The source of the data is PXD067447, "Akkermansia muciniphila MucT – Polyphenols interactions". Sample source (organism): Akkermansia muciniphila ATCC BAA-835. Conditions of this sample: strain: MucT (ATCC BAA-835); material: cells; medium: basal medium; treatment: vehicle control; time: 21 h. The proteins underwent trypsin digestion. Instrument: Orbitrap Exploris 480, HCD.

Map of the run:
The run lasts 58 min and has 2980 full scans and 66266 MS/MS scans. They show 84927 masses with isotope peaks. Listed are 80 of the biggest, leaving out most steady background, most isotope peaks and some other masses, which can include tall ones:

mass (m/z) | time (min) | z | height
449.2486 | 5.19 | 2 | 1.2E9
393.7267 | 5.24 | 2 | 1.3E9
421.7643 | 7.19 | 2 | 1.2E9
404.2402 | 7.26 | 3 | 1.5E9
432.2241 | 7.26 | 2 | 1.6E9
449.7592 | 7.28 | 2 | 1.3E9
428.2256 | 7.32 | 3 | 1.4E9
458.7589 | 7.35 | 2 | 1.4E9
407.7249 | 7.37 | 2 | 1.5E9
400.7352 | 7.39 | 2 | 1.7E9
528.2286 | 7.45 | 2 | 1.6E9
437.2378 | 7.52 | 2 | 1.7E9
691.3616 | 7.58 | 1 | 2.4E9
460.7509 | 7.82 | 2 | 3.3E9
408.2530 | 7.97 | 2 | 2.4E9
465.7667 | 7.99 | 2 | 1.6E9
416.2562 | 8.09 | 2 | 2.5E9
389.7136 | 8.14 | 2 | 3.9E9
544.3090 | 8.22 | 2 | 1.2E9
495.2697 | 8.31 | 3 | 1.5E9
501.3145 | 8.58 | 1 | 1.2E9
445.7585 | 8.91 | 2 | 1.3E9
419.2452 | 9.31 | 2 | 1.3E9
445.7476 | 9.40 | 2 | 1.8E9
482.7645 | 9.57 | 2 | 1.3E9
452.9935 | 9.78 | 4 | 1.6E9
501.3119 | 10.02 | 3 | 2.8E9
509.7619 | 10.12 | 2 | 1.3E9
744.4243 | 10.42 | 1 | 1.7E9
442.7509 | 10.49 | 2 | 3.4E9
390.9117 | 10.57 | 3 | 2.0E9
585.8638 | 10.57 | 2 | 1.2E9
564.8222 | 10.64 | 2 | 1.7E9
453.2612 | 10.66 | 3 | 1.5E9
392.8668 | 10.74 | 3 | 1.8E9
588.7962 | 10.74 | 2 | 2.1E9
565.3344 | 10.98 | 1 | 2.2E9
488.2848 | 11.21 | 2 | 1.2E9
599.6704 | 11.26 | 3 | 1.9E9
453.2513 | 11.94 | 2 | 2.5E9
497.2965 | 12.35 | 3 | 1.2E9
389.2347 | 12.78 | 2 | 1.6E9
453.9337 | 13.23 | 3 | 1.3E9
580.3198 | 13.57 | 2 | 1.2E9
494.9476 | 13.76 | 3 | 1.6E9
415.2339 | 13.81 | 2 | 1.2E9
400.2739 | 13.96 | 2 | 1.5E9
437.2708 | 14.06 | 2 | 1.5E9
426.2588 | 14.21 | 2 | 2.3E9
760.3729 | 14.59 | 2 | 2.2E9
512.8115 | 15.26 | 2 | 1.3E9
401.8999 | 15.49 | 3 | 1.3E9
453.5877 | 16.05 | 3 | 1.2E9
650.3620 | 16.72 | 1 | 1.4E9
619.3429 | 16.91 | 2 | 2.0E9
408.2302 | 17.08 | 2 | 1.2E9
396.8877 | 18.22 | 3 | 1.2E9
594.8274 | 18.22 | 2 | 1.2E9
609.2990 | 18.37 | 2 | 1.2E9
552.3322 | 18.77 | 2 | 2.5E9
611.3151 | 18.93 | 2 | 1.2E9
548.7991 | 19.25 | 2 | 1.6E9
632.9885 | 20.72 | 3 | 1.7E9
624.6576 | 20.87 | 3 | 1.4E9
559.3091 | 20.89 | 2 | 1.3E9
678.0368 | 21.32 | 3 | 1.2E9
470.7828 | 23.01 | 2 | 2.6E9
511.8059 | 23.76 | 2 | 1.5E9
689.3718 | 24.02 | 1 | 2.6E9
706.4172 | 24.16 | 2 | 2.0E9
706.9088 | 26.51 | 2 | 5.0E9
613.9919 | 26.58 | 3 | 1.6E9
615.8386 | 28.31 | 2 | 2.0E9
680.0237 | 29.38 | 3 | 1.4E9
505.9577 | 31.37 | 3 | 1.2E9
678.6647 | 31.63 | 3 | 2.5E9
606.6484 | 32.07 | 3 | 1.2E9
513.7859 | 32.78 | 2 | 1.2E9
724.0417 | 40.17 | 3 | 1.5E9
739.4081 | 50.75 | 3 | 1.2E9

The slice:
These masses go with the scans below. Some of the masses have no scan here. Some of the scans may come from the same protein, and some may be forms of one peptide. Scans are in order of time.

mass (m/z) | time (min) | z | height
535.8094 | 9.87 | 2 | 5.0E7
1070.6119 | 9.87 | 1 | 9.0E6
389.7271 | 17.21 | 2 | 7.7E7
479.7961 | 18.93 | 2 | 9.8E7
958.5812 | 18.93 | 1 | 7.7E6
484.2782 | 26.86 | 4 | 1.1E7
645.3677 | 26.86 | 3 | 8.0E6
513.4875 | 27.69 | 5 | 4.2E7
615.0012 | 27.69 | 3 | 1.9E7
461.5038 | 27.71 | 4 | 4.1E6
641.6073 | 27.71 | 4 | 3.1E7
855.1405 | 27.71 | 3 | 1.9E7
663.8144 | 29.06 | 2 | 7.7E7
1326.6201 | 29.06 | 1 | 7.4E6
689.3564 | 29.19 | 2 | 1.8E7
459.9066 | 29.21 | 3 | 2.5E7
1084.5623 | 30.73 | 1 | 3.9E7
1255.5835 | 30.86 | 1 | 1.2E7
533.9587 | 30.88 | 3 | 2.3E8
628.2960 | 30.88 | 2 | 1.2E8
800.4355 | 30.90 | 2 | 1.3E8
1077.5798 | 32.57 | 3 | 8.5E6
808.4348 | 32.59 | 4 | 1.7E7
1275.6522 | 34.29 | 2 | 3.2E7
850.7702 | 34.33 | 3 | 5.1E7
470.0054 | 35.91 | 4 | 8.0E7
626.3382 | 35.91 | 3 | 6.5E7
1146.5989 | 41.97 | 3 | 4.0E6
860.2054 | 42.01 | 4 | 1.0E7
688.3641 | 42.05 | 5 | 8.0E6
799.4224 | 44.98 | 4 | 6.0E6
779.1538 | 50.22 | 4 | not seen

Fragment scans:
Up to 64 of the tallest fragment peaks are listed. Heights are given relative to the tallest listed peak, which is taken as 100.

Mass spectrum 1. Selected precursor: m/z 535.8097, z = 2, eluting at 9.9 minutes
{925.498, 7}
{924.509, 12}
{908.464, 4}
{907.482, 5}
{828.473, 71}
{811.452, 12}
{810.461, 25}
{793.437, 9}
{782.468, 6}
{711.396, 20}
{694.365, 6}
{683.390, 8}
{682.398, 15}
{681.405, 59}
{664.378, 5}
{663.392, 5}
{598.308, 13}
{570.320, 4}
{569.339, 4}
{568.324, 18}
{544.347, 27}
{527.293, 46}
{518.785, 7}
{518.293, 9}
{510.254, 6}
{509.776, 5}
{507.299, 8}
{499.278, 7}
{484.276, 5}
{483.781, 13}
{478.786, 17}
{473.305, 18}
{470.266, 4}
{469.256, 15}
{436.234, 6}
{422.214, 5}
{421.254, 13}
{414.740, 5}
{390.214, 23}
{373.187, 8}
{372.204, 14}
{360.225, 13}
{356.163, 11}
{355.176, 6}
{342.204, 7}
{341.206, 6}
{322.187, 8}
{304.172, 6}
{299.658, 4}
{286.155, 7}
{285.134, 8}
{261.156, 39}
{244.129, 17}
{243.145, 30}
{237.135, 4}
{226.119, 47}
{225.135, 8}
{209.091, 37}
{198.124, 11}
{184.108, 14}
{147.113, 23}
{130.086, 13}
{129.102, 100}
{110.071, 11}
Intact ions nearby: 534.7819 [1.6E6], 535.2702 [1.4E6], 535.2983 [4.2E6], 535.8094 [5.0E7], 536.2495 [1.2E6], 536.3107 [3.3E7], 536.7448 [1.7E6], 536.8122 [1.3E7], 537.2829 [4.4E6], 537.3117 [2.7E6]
Best candidate: NKFHALVNK, probability 99%
Assigned peaks:
immonium H 110.071
y1-H2O 129.102
y1-NH3 130.086
y1 147.113
b2-H2O 225.135
b2-NH3 226.119
b2 243.145
y2-NH3 244.129
y2 261.156
int. FH 285.134
b5(2+) 299.658
int. HAL 322.187
y6(2+) 341.206
y3 360.225
b3-H2O 372.204
b3-NH3 373.187
b3 390.214
y7(2+) 414.740
int. HALV 421.254
int. FHAL 469.256
y4 473.305
y8(2+) 478.786
precursor-NH3(2+) 527.293
y5 544.347
b5 598.308
y6-NH3 664.378
y6 681.405
b6-NH3 694.365
b6 711.396
a7 782.468
b7-NH3 793.437
b7 810.461
y7-NH3 811.452
y7 828.473
b8-NH3 907.482
b8 924.509

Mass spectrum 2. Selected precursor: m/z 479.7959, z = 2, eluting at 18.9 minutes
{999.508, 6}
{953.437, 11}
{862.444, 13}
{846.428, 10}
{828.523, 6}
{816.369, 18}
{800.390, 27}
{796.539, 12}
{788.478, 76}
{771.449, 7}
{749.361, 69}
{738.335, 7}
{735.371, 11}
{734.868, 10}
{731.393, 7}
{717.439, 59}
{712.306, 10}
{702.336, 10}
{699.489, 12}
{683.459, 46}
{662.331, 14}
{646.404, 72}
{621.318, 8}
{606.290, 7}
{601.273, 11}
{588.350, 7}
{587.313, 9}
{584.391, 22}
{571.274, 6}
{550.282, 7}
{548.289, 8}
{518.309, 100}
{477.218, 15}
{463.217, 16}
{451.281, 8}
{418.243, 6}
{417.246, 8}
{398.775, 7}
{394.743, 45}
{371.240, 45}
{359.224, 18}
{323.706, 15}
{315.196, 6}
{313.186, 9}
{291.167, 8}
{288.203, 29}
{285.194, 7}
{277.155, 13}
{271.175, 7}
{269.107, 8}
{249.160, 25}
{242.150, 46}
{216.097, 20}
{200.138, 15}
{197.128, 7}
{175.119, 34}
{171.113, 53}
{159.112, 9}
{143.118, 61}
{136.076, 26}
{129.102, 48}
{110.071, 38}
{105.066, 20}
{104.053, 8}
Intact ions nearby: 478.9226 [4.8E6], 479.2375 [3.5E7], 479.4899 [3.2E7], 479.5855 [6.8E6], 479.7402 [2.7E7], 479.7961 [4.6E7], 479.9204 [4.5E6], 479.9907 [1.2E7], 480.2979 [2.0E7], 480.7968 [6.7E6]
Best candidate: GLAAKFPVR, probability 99%
Assigned peaks:
a2 143.118
b2 171.113
y1 175.119
int. PV 197.128
int. AK 200.138
b3 242.150
int. AAK 271.175
a4 285.194
b4 313.186
y5-NH3(2+) 315.196
y5(2+) 323.706
y6(2+) 359.224
y3 371.240
y7(2+) 394.743
int. AAKF 418.243
y8(2+) 451.281
y4 518.309
b6 588.350
y5 646.404
y6 717.439
y7-NH3 771.449
y7 788.478
Likely also present: VSQMTRPDHISNMEIR, charge 4, m/z 479.24; its peaks: y2 288.203, y3 417.246, y4 548.289, y5 662.331, y6 749.361, y7 862.444, y8 999.508

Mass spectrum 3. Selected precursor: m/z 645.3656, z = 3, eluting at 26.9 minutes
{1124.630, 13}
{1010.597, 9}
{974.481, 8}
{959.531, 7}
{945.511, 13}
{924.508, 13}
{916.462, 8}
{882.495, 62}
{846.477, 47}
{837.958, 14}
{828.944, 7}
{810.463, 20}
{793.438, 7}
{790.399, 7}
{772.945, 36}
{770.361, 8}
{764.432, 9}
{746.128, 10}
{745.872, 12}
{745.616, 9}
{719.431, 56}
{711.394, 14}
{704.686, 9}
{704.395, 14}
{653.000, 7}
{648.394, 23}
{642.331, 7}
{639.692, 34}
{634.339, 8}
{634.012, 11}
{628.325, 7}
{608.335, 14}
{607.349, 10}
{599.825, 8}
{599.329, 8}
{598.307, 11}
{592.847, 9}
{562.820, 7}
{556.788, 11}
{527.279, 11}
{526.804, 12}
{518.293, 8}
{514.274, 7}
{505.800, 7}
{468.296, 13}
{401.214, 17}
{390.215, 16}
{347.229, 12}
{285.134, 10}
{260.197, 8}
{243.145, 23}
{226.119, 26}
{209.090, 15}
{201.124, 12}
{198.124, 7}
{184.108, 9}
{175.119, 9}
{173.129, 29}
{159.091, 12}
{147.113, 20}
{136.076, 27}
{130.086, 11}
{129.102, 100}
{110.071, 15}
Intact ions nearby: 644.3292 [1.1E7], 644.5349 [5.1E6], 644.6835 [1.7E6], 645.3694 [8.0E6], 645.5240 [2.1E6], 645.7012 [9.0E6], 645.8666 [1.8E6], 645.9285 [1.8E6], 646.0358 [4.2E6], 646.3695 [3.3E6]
Compared with scan 1, the neutral mass is about 863.47 Da heavier. Shared peaks include that scan's b2, b3, b5, b6, b7, b8 and y1. Shifted by that mass, divided by the ion's charge: that scan's y2 to 1124.630 (y10 here), y6(2+) to 772.945 (y14(2+) here), y7(2+) to 846.477 (y15(2+) here).
Best candidate: NKFHALVNKYASTLSIK, probability 99%
Assigned peaks:
immonium H 110.071
y1-H2O 129.102
y1-NH3 130.086
immonium Y 136.076
y1 147.113
int. LS-CO 173.129
int. LS 201.124
b2-NH3 226.119
b2 243.145
y2 260.197
int. FH 285.134
y3 347.229
b3 390.215
y9(2+) 505.800
b9-NH3(2+) 518.293
b9(2+) 526.804
b4 527.279
y10(2+) 562.820
b5 598.307
b10-H2O(2+) 599.329
b10-NH3(2+) 599.825
y16(3+) 607.349
b10(2+) 608.335
precursor-NH3(3+) 639.692
y6 648.394
b6 711.394
y7 719.431
y14-NH3(2+) 764.432
y14(2+) 772.945
b7-NH3 793.438
b7 810.463
b15-H2O(2+) 828.944
b15(2+) 837.958
y15(2+) 846.477
y8 882.495
b8 924.508
y9 1010.597
y10 1124.630

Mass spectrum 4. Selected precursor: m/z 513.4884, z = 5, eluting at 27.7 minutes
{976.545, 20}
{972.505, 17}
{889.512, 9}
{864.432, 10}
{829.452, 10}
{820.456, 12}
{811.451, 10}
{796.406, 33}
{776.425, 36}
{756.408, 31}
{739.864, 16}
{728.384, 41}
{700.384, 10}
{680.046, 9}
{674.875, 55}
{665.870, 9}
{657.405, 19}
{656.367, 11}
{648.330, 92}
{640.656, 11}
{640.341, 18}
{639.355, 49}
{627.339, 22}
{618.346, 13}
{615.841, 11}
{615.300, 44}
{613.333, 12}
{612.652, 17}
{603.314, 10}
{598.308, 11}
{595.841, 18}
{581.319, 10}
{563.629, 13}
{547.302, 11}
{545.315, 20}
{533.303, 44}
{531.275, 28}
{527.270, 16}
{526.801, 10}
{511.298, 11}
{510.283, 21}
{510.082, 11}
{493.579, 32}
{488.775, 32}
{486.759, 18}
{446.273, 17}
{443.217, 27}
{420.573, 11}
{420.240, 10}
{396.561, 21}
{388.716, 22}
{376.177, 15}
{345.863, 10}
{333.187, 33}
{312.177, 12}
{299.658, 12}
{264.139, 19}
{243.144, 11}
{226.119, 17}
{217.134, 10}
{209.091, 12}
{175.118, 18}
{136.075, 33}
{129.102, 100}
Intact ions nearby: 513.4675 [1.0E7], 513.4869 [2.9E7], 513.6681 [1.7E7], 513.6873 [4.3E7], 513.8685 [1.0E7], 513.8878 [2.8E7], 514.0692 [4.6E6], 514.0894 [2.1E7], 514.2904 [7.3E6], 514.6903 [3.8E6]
Against scan 3, this peptide measures about 629.33 Da heavier. The peaks in common include scan 3's b2, b4, b5 and b9(2+). Shifted by that mass, divided by the ion's charge: that scan's y1 to 776.425 (y7 here), y2 to 889.512 (y8 here), y3 to 976.545 (y9 here), y9(2+) to 820.456 (y15(2+) here).
Best candidate: NKFHALVNKYASTLSIKDSLSAR, probability 99%
Assigned peaks:
immonium Y 136.075
y1 175.118
b2-NH3 226.119
b2 243.144
b4(2+) 264.139
b5(2+) 299.658
y3 333.187
y7(2+) 388.716
y4 446.273
y9(2+) 488.775
precursor-NH3(5+) 510.082
precursor-NH3(5+) 13C 510.283
b9(2+) 526.801
b4 527.270
y5 533.303
y10(2+) 545.315
y15(3+) 547.302
y11(2+) 595.841
b5 598.308
y17(3+) 618.346
y12(2+) 639.355
y6 648.330
y13-H2O(2+) 665.870
y13(2+) 674.875
y14(2+) 756.408
y7 776.425
y15-H2O(2+) 811.451
y15(2+) 820.456
y8 889.512
y9 976.545
Likely also present: RWTGGGIVDHRQDIPFTLAMHR, charge 5, m/z 513.47; its peaks: y2 312.177, y3 443.217, b6 615.300, y5 627.339, b7 728.384, y8 972.505

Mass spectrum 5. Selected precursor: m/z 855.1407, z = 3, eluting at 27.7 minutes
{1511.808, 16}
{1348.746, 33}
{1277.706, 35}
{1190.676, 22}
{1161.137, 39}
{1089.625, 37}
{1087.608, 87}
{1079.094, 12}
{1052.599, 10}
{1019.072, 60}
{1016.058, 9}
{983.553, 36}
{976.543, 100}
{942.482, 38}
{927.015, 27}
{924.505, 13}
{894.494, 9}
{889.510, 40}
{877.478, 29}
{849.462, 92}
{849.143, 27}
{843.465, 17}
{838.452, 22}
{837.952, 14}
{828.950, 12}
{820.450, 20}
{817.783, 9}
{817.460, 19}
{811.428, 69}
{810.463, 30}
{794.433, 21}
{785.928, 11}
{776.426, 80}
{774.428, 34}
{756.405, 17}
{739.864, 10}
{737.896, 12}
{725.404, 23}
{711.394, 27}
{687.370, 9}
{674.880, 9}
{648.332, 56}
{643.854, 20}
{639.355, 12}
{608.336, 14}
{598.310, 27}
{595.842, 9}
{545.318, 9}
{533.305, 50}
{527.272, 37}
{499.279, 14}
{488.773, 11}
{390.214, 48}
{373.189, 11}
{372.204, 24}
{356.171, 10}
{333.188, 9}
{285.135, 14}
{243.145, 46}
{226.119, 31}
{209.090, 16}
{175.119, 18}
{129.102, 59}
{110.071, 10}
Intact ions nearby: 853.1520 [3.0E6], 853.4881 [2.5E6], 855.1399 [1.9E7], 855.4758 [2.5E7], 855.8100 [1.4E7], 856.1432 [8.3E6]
Same neutral mass as scan 4, at another charge and at about the same time. The peaks in common include scan 4's y9, y9(2+), y10(2+), y11(2+), y12(2+), y13(2+), y14(2+) and y15(2+).
Best candidate: NKFHALVNKYASTLSIKDSLSAR, probability 99%
Assigned peaks:
immonium H 110.071
y1 175.119
b2-NH3 226.119
b2 243.145
int. FH 285.135
y3 333.188
int. FHA 356.171
b3-H2O 372.204
b3-NH3 373.189
b3 390.214
y9(2+) 488.773
a4 499.279
b4 527.272
y5 533.305
y10(2+) 545.318
y11(2+) 595.842
b5 598.310
b10(2+) 608.336
y12(2+) 639.355
b11(2+) 643.854
y6 648.332
y13(2+) 674.880
b12(2+) 687.370
b6 711.394
y20(3+) 725.404
b13(2+) 737.896
y14(2+) 756.405
y21(3+) 774.428
y7 776.426
b14-NH3(2+) 785.928
b14(2+) 794.433
b7 810.463
y15(2+) 820.450
b15-H2O(2+) 828.950
b15(2+) 837.952
b15(2+) 13C 838.452
precursor-H2O(3+) 849.143
precursor-NH3(3+) 849.462
y16(2+) 877.478
y8 889.510
b16(2+) 894.494
b8 924.505
y17(2+) 927.015
y9 976.543
y18(2+) 983.553
b18(2+) 1016.058
y19(2+) 1019.072
b9 1052.599
y20-NH3(2+) 1079.094
y20(2+) 1087.608
y10 1089.625
y21(2+) 1161.137
y11 1190.676
y12 1277.706
y13 1348.746
y14 1511.808

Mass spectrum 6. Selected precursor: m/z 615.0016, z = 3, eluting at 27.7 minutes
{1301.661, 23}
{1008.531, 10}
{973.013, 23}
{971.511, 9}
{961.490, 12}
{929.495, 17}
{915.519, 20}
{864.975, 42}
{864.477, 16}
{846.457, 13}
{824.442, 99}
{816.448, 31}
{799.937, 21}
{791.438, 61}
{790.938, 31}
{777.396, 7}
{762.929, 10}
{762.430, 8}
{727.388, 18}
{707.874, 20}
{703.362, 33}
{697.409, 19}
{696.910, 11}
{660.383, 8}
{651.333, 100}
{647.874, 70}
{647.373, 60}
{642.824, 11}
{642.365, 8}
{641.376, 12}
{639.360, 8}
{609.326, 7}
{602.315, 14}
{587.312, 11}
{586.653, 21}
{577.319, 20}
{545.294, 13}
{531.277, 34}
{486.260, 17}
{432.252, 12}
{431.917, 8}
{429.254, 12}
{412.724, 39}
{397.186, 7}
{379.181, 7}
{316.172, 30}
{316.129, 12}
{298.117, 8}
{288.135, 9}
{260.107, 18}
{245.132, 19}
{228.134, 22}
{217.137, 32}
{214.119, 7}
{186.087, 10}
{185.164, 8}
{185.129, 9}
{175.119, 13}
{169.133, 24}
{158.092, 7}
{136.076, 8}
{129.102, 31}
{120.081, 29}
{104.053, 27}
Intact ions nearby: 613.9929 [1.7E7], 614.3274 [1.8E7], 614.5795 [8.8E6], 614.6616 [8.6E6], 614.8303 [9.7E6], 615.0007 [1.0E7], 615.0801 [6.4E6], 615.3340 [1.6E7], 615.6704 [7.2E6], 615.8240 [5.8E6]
Best candidate: IMALIPDKDWNGVKSR, probability 99%
Assigned peaks:
immonium M 104.053
y1-NH3 158.092
y1 175.119
a2 217.137
b2 245.132
b3 316.172
b4 429.254
y9(2+) 545.294
precursor-NH3(3+) 609.326
y6-H2O 642.365
y11-NH3(2+) 642.824
y11(2+) 651.333
y6 660.383
y12(2+) 707.874
b13(2+) 727.388
y14-H2O(2+) 790.938
y14(2+) 799.937
y7 846.457
y8 961.490
y11 1301.661
Likely also present: EWVITAPEGTK, charge 2, m/z 615.83; its peaks: b2 316.129, y5 531.277, y6 602.315, y7 703.362, y8 816.448, y9 915.519

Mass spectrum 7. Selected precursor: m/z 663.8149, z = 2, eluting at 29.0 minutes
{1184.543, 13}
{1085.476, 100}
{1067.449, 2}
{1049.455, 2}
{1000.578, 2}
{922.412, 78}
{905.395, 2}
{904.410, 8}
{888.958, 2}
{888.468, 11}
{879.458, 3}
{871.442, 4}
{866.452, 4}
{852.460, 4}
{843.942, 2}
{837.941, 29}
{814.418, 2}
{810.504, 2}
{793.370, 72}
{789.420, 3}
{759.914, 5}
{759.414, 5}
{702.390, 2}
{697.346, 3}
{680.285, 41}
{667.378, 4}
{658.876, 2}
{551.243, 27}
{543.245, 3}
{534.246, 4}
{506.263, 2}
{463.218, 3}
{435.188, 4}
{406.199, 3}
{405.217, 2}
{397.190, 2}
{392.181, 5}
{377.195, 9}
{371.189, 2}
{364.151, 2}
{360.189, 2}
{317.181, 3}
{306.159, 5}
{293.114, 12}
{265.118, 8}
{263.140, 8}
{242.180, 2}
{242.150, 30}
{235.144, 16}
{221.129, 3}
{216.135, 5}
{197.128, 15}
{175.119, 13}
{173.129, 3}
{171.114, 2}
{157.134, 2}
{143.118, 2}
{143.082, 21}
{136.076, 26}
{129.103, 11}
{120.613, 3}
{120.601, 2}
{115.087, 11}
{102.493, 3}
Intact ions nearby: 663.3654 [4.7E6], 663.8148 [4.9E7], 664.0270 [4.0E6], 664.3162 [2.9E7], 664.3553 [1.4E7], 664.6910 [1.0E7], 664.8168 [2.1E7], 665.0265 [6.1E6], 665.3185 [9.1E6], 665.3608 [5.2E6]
Best candidate: AAVYELEC[Propionamide]AMR, probability 90%
Assigned peaks:
a2 115.087
immonium Y 136.076
b2 143.082
int. AV-CO 143.118
int. AV 171.114
y1 175.119
int. VY-CO 235.144
b3 242.150
int. VY 263.140
int. YE-CO 265.118
int. YE 293.114
y2 306.159
y3 377.195
int. VYE 392.181
y6(2+) 397.190
b4 405.217
int. YEL 406.199
int. AVYE 463.218
y8(2+) 543.245
y4 551.243
y5 680.285
y6 793.370
y7 922.412
y8 1085.476
y9 1184.543

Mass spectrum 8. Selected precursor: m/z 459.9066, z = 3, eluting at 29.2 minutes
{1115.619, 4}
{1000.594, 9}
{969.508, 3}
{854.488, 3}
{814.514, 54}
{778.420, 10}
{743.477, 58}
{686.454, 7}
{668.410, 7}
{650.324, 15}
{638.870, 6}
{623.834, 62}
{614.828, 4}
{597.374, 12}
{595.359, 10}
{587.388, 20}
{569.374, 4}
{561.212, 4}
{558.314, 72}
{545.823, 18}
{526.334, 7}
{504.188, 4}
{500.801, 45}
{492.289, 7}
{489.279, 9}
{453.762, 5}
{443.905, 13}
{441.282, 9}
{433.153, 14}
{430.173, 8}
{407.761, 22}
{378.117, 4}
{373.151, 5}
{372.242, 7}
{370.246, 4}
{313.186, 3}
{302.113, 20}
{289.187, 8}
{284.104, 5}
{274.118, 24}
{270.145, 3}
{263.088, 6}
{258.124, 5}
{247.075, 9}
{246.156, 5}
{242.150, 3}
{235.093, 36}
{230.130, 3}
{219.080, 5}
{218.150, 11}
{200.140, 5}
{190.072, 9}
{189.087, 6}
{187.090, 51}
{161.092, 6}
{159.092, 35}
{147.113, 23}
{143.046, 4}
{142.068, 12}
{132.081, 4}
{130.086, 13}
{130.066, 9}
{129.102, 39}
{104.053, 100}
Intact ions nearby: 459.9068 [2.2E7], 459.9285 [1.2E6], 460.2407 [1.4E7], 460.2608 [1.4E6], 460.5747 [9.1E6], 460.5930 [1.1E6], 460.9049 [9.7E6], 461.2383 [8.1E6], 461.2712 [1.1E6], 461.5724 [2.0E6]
Best candidate: MMDWAGVKGLAAK, probability 99%
Assigned peaks:
immonium M 104.053
y1-H2O 129.102
y1-NH3 130.086
y1 147.113
immonium W 159.092
y2-H2O 200.140
y2 218.150
int. MD-CO 219.080
int. WA-CO 230.130
a2 235.093
int. GLA 242.150
int. MD 247.075
int. WA 258.124
b2 263.088
int. DW-CO 274.118
y3 289.187
int. DW 302.113
int. GLAA 313.186
int. KGLA 370.246
y8(2+) 372.242
int. DWA 373.151
b3 378.117
y9(2+) 407.761
int. DWAG 430.173
int. MDW 433.153
y10-NH3(2+) 492.289
y10(2+) 500.801
int. MDWA 504.188
y11(2+) 558.314
y6 587.388
y12-H2O(2+) 614.828
y12(2+) 623.834
y7 686.454
y8 743.477
y9 814.514
y10 1000.594
y11 1115.619

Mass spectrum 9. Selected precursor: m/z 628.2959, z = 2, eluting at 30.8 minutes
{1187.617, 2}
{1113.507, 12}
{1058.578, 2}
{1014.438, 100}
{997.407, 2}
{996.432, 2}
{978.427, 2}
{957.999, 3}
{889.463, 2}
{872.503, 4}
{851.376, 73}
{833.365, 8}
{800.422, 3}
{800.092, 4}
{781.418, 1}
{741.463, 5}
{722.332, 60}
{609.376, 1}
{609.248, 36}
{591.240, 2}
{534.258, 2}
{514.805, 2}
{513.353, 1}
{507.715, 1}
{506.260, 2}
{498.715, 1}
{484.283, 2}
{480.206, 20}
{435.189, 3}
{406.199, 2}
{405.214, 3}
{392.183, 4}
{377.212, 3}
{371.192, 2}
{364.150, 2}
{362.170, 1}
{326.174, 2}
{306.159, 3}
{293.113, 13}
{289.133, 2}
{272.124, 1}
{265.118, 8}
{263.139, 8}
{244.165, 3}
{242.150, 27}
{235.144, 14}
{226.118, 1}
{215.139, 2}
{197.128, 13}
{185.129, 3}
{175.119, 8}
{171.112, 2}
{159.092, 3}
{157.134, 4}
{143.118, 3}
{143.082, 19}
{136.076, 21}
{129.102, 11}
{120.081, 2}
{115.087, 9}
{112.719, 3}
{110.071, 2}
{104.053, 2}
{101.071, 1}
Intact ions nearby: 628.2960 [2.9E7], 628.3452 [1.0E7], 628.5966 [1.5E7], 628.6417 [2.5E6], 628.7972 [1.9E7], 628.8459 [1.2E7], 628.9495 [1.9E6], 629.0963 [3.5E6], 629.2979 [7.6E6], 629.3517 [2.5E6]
Against scan 7, this peptide measures about 71.04 Da lighter. The peaks in common include scan 7's b2, b3, b4, y1 and y2. Moved by the same mass: scan 7's y4 to 480.206, y5 to 609.248, y6 to 722.332, y7 to 851.376, y8 to 1014.438.
Best candidate: AAVYELECAMR, probability 99%
Assigned peaks:
immonium M 104.053
a2 115.087
immonium Y 136.076
b2 143.082
int. AV-CO 143.118
int. AV 171.112
y1 175.119
int. VY-CO 235.144
b3 242.150
int. VY 263.139
int. YE-CO 265.118
y2-NH3 289.133
int. YE 293.113
y2 306.159
int. VYE 392.183
b4 405.214
int. YEL 406.199
y4 480.206
y8-H2O(2+) 498.715
a5 506.260
b5 534.258
y5-H2O 591.240
y5 609.248
y6 722.332
y7-H2O 833.365
y7 851.376
y8-H2O 996.432
y8-NH3 997.407
y8 1014.438
y9 1113.507
Likely also present: LAGNKIGKEGNLQEWMIDRIPK, charge 4, m/z 628.35; its peaks: b2 185.129, y2 244.165, y4 513.353, y6 741.463, y7 872.503, y8 1058.578, y9 1187.617

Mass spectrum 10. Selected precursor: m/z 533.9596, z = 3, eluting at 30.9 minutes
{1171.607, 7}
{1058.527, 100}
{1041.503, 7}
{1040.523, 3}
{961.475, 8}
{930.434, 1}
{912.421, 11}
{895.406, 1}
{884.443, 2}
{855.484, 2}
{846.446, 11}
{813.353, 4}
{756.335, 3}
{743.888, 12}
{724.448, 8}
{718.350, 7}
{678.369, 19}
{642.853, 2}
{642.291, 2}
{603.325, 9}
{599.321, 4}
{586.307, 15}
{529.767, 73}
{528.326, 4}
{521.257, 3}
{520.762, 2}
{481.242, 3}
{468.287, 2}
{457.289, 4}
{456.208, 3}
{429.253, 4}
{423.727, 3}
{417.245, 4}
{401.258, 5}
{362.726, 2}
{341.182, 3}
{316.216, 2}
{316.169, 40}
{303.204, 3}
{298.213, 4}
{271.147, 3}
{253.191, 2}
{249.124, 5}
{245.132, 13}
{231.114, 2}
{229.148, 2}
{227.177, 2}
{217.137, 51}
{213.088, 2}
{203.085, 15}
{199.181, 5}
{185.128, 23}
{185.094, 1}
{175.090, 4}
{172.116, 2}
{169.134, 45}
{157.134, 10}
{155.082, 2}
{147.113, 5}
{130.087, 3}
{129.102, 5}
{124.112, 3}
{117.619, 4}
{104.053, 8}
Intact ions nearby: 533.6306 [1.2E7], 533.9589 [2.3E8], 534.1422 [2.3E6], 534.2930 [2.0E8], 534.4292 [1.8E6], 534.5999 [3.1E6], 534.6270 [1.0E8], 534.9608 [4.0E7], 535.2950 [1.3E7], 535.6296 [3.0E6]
Relative to scan 6, the neutral mass is about 243.13 Da lighter. Shared peaks include scan 6's b2, b3 and b4. Shifted by that mass, divided by the ion's charge: that scan's y7 to 603.325 (y5 here), y8 to 718.350 (y6 here), y9(2+) to 423.727 (y7(2+) here), y11 to 1058.527 (y9 here), y11(2+) to 529.767 (y9(2+) here).
Best candidate: IMALIPDKDWNGVK, probability 99%
Assigned peaks:
immonium M 104.053
y1-H2O 129.102
y1-NH3 130.087
y1 147.113
int. AL-CO 157.134
int. MA-CO 175.090
int. PD-CO 185.094
int. AL 185.128
int. LI-CO 199.181
int. MA 203.085
int. PD 213.088
a2 217.137
int. LI 227.177
b2 245.132
int. ALI 298.213
y3 303.204
b3 316.169
int. PDK 341.182
a4 401.258
y4 417.245
y7(2+) 423.727
b4 429.253
int. PDKD 456.208
y8(2+) 481.242
y9-H2O(2+) 520.762
y9-NH3(2+) 521.257
y9(2+) 529.767
y10(2+) 586.307
y5 603.325
int. PDKDW 642.291
y11(2+) 642.853
y12(2+) 678.369
y6 718.350
y13(2+) 743.888
int. PDKDWN 756.335
y7 846.446
y8 961.475
y9-H2O 1040.523
y9-NH3 1041.503
y9 1058.527
y10 1171.607
Likely also present: EFPGLTVMPVAPGKR, charge 3, m/z 533.63; its peaks: y4 457.289, y5 528.326, y7 724.448, y8 855.484

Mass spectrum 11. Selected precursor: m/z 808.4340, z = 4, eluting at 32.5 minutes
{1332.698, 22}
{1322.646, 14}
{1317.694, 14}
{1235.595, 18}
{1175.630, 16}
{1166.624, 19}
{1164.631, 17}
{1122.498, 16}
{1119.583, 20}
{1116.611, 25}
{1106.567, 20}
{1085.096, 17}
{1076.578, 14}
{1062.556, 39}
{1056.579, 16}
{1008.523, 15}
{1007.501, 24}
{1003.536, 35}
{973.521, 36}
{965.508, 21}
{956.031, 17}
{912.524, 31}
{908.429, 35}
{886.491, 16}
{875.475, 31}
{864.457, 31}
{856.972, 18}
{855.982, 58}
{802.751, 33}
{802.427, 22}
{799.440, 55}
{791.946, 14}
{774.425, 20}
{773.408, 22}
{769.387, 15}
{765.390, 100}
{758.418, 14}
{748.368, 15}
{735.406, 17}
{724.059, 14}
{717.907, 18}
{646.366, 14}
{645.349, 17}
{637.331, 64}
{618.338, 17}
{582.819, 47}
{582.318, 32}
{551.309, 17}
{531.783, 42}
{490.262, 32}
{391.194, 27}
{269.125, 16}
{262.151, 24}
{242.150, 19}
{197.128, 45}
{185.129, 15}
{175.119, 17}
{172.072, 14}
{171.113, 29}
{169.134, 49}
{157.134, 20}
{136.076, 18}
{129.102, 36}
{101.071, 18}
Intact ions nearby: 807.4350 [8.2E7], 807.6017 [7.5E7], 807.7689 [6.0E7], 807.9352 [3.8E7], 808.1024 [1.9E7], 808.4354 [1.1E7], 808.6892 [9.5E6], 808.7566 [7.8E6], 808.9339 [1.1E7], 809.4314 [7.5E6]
Best candidate: VAAPTIKNGRPTDIYILSSNGPTVQFVESR, probability 99%
Assigned peaks:
immonium Q 101.071
immonium Y 136.076
b2 171.113
int. NG 172.072
y1 175.119
b3 242.150
y2 262.151
int. NGP 269.125
y3 391.194
y4 490.262
y9(2+) 531.783
y5 637.331
b14(2+) 717.907
y6-NH3 748.368
y6 765.390
b15(2+) 799.440
b16(2+) 855.982
y7 864.457
b17(2+) 912.524
b18(2+) 956.031
y8 965.508
b20(2+) 1056.579
y9 1062.556
b21-NH3(2+) 1076.578
b21(2+) 1085.096
y10 1119.583
b23-NH3(2+) 1175.630
Likely also present: RFPGYATDVVTDKSIQWLGNR, charge 3, m/z 808.42; its peaks: y5 645.349, y6 773.408, y7 886.491, b8 908.429, y8 973.521, b9 1007.501, b10 1106.567, y11 1317.694, b12 1322.646

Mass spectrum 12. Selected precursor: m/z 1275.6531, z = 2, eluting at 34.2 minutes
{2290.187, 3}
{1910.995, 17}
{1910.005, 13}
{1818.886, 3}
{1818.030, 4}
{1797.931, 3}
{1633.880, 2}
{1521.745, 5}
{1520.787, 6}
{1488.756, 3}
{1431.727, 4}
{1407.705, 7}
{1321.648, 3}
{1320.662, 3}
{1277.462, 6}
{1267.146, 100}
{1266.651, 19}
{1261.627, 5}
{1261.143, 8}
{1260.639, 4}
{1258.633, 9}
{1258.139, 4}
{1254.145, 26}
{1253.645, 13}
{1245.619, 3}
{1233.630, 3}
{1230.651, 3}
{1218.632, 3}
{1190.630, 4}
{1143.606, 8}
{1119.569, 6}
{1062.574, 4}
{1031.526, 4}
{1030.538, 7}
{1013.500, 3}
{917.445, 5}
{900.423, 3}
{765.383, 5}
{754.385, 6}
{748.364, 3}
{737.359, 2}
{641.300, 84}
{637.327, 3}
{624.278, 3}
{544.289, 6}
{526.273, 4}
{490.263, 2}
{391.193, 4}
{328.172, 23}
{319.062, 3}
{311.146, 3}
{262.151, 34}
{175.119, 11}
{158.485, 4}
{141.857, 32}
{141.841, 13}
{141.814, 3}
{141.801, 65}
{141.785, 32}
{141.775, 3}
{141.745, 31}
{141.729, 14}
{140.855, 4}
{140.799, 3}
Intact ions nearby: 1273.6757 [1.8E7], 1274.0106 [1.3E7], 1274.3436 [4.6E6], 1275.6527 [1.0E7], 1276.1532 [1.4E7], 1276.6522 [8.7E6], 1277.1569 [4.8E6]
Relative to scan 11, the neutral mass is about 680.42 Da lighter. Shared peaks include that scan's y1, y2, y3, y4, y5, y6, y9 and y10.
Best candidate: NGRPTDIYILSSNGPTVQFVESR, probability 99%
Assigned peaks:
y1 175.119
y2 262.151
b3-NH3 311.146
b3 328.172
y3 391.193
y4 490.263
b5 526.273
b6-NH3 624.278
y5 637.327
b6 641.300
b7-NH3 737.359
y6-NH3 748.364
b7 754.385
y6 765.383
b8-NH3 900.423
b8 917.445
b9-NH3 1013.500
b9 1030.538
y9 1062.574
y10 1119.569
b10 1143.606
y22(2+) 1218.632
b11 1230.651
y11 1233.630
precursor-H2O(2+) 1266.651
precursor-NH3(2+) 1267.146
y12 1320.662
y13 1407.705
b13 1431.727
b14 1488.756
y14 1520.787
y15 1633.880
y17 1910.005
y17 13C 1910.995

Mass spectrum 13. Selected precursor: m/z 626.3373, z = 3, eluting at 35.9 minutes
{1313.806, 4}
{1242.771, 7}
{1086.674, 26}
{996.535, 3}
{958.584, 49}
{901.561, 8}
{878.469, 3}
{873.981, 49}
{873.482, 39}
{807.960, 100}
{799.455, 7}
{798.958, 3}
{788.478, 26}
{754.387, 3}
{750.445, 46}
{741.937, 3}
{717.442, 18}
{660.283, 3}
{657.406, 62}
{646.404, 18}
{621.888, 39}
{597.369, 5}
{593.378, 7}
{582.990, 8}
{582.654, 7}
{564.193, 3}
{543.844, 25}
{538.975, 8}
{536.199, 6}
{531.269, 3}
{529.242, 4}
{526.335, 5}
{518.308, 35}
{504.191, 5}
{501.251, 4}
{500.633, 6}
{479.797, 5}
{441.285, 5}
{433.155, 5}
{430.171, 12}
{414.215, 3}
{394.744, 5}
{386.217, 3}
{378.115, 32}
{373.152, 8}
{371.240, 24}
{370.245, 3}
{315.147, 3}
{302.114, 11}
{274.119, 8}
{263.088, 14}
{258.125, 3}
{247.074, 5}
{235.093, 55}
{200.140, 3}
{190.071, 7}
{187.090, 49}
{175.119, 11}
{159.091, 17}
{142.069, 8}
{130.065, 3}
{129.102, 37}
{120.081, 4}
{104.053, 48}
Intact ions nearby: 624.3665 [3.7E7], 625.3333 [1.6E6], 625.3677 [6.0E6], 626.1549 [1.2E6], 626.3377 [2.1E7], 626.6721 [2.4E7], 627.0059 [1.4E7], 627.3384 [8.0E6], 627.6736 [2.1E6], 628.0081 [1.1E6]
Against scan 8, the neutral mass is about 499.29 Da heavier. Shared peaks include that scan's b2 and b3. Shifted by that mass: scan 8's y1 to 646.404 (y5 here), y2 to 717.442 (y6 here), y3 to 788.478 (y7 here), y6 to 1086.674 (y10 here), y8 to 1242.771 (y12 here).
Best candidate: MMDWAGVKGLAAKFPVR, probability 99%
Assigned peaks:
immonium M 104.053
immonium F 120.081
immonium W 159.091
y1 175.119
int. AK 200.140
a2 235.093
int. MD 247.074
int. WA 258.125
b2 263.088
int. DW-CO 274.119
int. DW 302.114
int. WAG 315.147
int. KGLA 370.245
y3 371.240
int. DWA 373.152
b3 378.115
y7(2+) 394.744
int. WAGV 414.215
int. DWAG 430.171
int. MDW 433.155
y9(2+) 479.797
y14(3+) 500.633
int. MDWA 504.191
y4 518.308
a4 536.199
y15(3+) 538.975
y10(2+) 543.844
b4 564.193
y16(3+) 582.654
y16(3+) 13C 582.990
y11(2+) 593.378
y12(2+) 621.888
y5 646.404
y13(2+) 657.406
y6 717.442
y14-NH3(2+) 741.937
y14(2+) 750.445
y7 788.478
y15-H2O(2+) 798.958
y15(2+) 807.960
y16(2+) 873.482
y16(2+) 13C 873.981
y8 901.561
y9 958.584
y10 1086.674
y12 1242.771
y13 1313.806

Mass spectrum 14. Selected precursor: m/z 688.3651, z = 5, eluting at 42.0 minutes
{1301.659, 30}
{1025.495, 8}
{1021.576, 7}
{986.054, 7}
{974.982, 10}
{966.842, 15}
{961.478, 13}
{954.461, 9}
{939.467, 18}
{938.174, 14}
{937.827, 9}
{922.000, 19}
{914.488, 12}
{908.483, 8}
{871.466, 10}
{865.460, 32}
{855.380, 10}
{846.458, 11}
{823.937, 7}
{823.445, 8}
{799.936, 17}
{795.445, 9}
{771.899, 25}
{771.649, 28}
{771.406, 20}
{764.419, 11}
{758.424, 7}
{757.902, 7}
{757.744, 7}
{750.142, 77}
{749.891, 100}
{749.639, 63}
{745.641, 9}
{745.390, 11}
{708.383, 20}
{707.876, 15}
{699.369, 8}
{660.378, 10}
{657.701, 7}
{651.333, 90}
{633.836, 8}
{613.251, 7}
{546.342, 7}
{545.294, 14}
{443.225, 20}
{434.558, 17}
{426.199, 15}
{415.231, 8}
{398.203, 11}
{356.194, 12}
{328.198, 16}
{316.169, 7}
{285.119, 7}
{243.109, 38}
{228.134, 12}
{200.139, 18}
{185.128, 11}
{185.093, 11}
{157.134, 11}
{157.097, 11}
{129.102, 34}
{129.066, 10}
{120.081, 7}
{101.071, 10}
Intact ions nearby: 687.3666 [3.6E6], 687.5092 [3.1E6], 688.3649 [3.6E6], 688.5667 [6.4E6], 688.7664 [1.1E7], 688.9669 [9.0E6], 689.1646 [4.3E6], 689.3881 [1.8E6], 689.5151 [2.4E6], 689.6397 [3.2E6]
Relative to scan 6, the neutral mass is about 1594.81 Da heavier. The peaks in common include scan 6's y6, y7, y8, y9(2+), y11, y11(2+), y12(2+) and y14(2+).
Best candidate: GANLSPSAQNDLEVAKIMALIPDKDWNGVKSR, probability 99%
Assigned peaks:
a2 101.071
b2 129.066
int. GV-CO 129.102
int. GV 157.097
int. AL-CO 157.134
int. SP 185.093
int. AL 185.128
int. AK 200.139
int. NL 228.134
b3 243.109
int. IMA 316.169
a4 328.198
b4 356.194
a5 415.231
b5-NH3 426.199
y11(3+) 434.558
b5 443.225
y9(2+) 545.294
y11(2+) 651.333
y17(3+) 657.701
y6 660.378
y12-NH3(2+) 699.369
y12(2+) 707.876
y12(2+) 13C 708.383
y13(2+) 764.419
y14(2+) 799.936
y7 846.458
y15(2+) 865.460
y23(3+) 871.466
y16(2+) 922.000
y25(3+) 937.827
y8 961.478
y26(3+) 966.842
y17(2+) 986.054
y11 1301.659

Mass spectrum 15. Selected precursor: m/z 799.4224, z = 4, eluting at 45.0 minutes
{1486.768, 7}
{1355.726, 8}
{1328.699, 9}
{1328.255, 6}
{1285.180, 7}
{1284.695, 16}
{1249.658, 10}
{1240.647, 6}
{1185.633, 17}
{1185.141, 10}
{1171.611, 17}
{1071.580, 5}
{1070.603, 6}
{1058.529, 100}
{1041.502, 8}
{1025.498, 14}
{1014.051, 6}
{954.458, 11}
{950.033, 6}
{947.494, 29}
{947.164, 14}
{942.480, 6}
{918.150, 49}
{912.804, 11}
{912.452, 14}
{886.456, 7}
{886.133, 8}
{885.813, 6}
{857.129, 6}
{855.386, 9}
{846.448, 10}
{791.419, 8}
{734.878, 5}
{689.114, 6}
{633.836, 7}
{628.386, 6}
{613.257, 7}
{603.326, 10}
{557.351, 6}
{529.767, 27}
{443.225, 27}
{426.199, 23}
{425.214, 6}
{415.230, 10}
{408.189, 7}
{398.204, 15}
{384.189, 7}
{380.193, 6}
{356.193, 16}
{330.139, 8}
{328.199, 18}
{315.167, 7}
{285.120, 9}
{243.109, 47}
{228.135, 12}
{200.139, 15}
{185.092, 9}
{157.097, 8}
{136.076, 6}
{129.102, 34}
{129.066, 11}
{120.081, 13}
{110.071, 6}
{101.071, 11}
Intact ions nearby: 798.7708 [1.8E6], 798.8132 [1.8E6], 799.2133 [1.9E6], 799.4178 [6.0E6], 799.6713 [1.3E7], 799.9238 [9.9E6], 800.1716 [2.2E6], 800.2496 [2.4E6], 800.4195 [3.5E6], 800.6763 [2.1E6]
Compared with scan 14, this peptide measures about 243.13 Da lighter. Shared peaks include scan 14's b2, b3, b4 and b5. Shifted by that mass, divided by the ion's charge: scan 14's y7 to 603.326 (y5 here), y11 to 1058.529 (y9 here), y11(2+) to 529.767 (y9(2+) here).
Best candidate: GANLSPSAQNDLEVAKIMALIPDKDWNGVK, probability 99%
Assigned peaks:
a2 101.071
b2 129.066
y1-H2O 129.102
int. GV 157.097
int. SP 185.092
int. AK 200.139
int. NL 228.135
b3 243.109
int. NLS 315.167
a4 328.199
b4 356.193
int. PSAQ 384.189
a5 415.230
b5-H2O 425.214
b5-NH3 426.199
b5 443.225
y9(2+) 529.767
y5 603.326
int. PSAQND 613.257
y7 846.448
y25(3+) 918.150
y26(3+) 947.164
y26(3+) 13C 947.494
y18(2+) 1014.051
y9-NH3 1041.502
y9 1058.529
y19(2+) 1070.603
y10 1171.611
y21(2+) 1185.141
y21(2+) 13C 1185.633
y22-NH3(2+) 1240.647
y11 1284.695
y12 1355.726
y13 1486.768

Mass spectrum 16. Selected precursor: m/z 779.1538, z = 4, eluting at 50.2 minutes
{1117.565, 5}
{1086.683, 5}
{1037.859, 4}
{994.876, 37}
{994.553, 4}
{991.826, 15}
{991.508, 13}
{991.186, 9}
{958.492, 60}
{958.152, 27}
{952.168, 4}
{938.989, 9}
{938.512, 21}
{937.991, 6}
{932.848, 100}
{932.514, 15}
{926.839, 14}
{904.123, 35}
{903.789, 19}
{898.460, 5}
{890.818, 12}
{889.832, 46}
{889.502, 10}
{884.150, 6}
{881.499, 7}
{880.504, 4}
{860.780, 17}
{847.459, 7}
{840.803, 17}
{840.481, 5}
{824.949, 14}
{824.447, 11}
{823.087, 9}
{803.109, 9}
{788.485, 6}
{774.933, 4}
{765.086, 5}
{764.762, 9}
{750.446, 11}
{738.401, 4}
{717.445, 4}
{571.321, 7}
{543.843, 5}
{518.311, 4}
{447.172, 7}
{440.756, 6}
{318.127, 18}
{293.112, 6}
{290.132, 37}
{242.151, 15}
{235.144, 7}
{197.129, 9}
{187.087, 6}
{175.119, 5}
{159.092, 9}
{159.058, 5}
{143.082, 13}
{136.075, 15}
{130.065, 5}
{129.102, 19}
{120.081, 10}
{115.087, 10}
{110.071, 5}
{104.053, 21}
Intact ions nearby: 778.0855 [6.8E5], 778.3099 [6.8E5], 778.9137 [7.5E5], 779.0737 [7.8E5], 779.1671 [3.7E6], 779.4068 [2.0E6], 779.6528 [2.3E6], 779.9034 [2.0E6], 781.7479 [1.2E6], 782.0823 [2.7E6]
Against scan 13, this peptide measures about 1236.60 Da heavier. Shared peaks include scan 13's y1, y4, y6, y7, y10, y10(2+) and y14(2+).
Best candidate: AAVYELECAMRMMDWAGVKGLAAKFPVR, probability 90%
Assigned peaks:
immonium M 104.053
a2 115.087
immonium F 120.081
immonium Y 136.075
b2 143.082
immonium W 159.092
y1 175.119
b3 242.151
y4 518.311
y10(2+) 543.843
y6 717.445
y14(2+) 750.446
y7 788.485
y22(3+) 823.087
y23(3+) 860.780
y24(3+) 903.789
y24(3+) 13C 904.123
y17(2+) 938.989
y25(3+) 958.152
y25(3+) 13C 958.492
y10 1086.683

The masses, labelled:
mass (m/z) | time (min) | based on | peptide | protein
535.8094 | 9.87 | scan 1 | NKFHALVNK | Tetratricopeptide repeat protein (B2UP11)
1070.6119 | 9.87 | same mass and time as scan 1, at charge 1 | NKFHALVNK | Tetratricopeptide repeat protein (B2UP11)
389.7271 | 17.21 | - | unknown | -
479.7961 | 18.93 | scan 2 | GLAAKFPVR | Tetratricopeptide repeat protein (B2UP11)
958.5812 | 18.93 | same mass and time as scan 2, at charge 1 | GLAAKFPVR | Tetratricopeptide repeat protein (B2UP11)
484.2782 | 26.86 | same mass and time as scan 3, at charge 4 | NKFHALVNKYASTLSIK | Tetratricopeptide repeat protein (B2UP11)
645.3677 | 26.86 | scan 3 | NKFHALVNKYASTLSIK | Tetratricopeptide repeat protein (B2UP11)
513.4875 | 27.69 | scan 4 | NKFHALVNKYASTLSIKDSLSAR | Tetratricopeptide repeat protein (B2UP11)
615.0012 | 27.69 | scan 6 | IMALIPDKDWNGVKSR | Tetratricopeptide repeat protein (B2UP11)
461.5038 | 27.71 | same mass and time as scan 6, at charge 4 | IMALIPDKDWNGVKSR | Tetratricopeptide repeat protein (B2UP11)
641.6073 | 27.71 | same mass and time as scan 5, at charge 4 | NKFHALVNKYASTLSIKDSLSAR | Tetratricopeptide repeat protein (B2UP11)
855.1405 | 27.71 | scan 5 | NKFHALVNKYASTLSIKDSLSAR | Tetratricopeptide repeat protein (B2UP11)
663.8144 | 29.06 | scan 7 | AAVYELEC[Propionamide]AMR | Tetratricopeptide repeat protein (B2UP11)
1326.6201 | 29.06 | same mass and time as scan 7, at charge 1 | AAVYELEC[Propionamide]AMR | Tetratricopeptide repeat protein (B2UP11)
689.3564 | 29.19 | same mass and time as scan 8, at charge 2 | MMDWAGVKGLAAK | Tetratricopeptide repeat protein (B2UP11)
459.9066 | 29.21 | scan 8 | MMDWAGVKGLAAK | Tetratricopeptide repeat protein (B2UP11)
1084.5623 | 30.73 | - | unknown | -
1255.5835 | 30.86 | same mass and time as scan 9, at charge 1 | AAVYELECAMR | Tetratricopeptide repeat protein (B2UP11)
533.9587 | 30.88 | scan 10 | IMALIPDKDWNGVK | Tetratricopeptide repeat protein (B2UP11)
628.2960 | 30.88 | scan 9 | AAVYELECAMR | Tetratricopeptide repeat protein (B2UP11)
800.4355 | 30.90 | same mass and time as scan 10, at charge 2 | IMALIPDKDWNGVK | Tetratricopeptide repeat protein (B2UP11)
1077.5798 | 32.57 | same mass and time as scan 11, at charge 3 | VAAPTIKNGRPTDIYILSSNGPTVQFVESR | Tetratricopeptide repeat protein (B2UP11)
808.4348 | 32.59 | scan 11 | VAAPTIKNGRPTDIYILSSNGPTVQFVESR | Tetratricopeptide repeat protein (B2UP11)
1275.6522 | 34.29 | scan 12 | NGRPTDIYILSSNGPTVQFVESR | Tetratricopeptide repeat protein (B2UP11)
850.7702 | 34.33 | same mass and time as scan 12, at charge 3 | NGRPTDIYILSSNGPTVQFVESR | Tetratricopeptide repeat protein (B2UP11)
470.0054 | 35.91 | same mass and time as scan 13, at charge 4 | MMDWAGVKGLAAKFPVR | Tetratricopeptide repeat protein (B2UP11)
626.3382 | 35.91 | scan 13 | MMDWAGVKGLAAKFPVR | Tetratricopeptide repeat protein (B2UP11)
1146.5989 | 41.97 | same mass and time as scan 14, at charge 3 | GANLSPSAQNDLEVAKIMALIPDKDWNGVKSR | Tetratricopeptide repeat protein (B2UP11)
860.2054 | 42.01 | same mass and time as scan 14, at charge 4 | GANLSPSAQNDLEVAKIMALIPDKDWNGVKSR | Tetratricopeptide repeat protein (B2UP11)
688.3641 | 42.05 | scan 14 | GANLSPSAQNDLEVAKIMALIPDKDWNGVKSR | Tetratricopeptide repeat protein (B2UP11)
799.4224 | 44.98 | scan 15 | GANLSPSAQNDLEVAKIMALIPDKDWNGVK | Tetratricopeptide repeat protein (B2UP11)
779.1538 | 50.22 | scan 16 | AAVYELECAMRMMDWAGVKGLAAKFPVR | Tetratricopeptide repeat protein (B2UP11)

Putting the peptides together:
- Scans 1, 2, 3, 4, 5, 6, 7, 8, 9, 10, 11, 12, 13, 14, 15 and 16: 14 peptides of Tetratricopeptide repeat protein (Amuc_0543, B2UP11). These scans cover residues 27-56 and 97-179 of its 340 residues.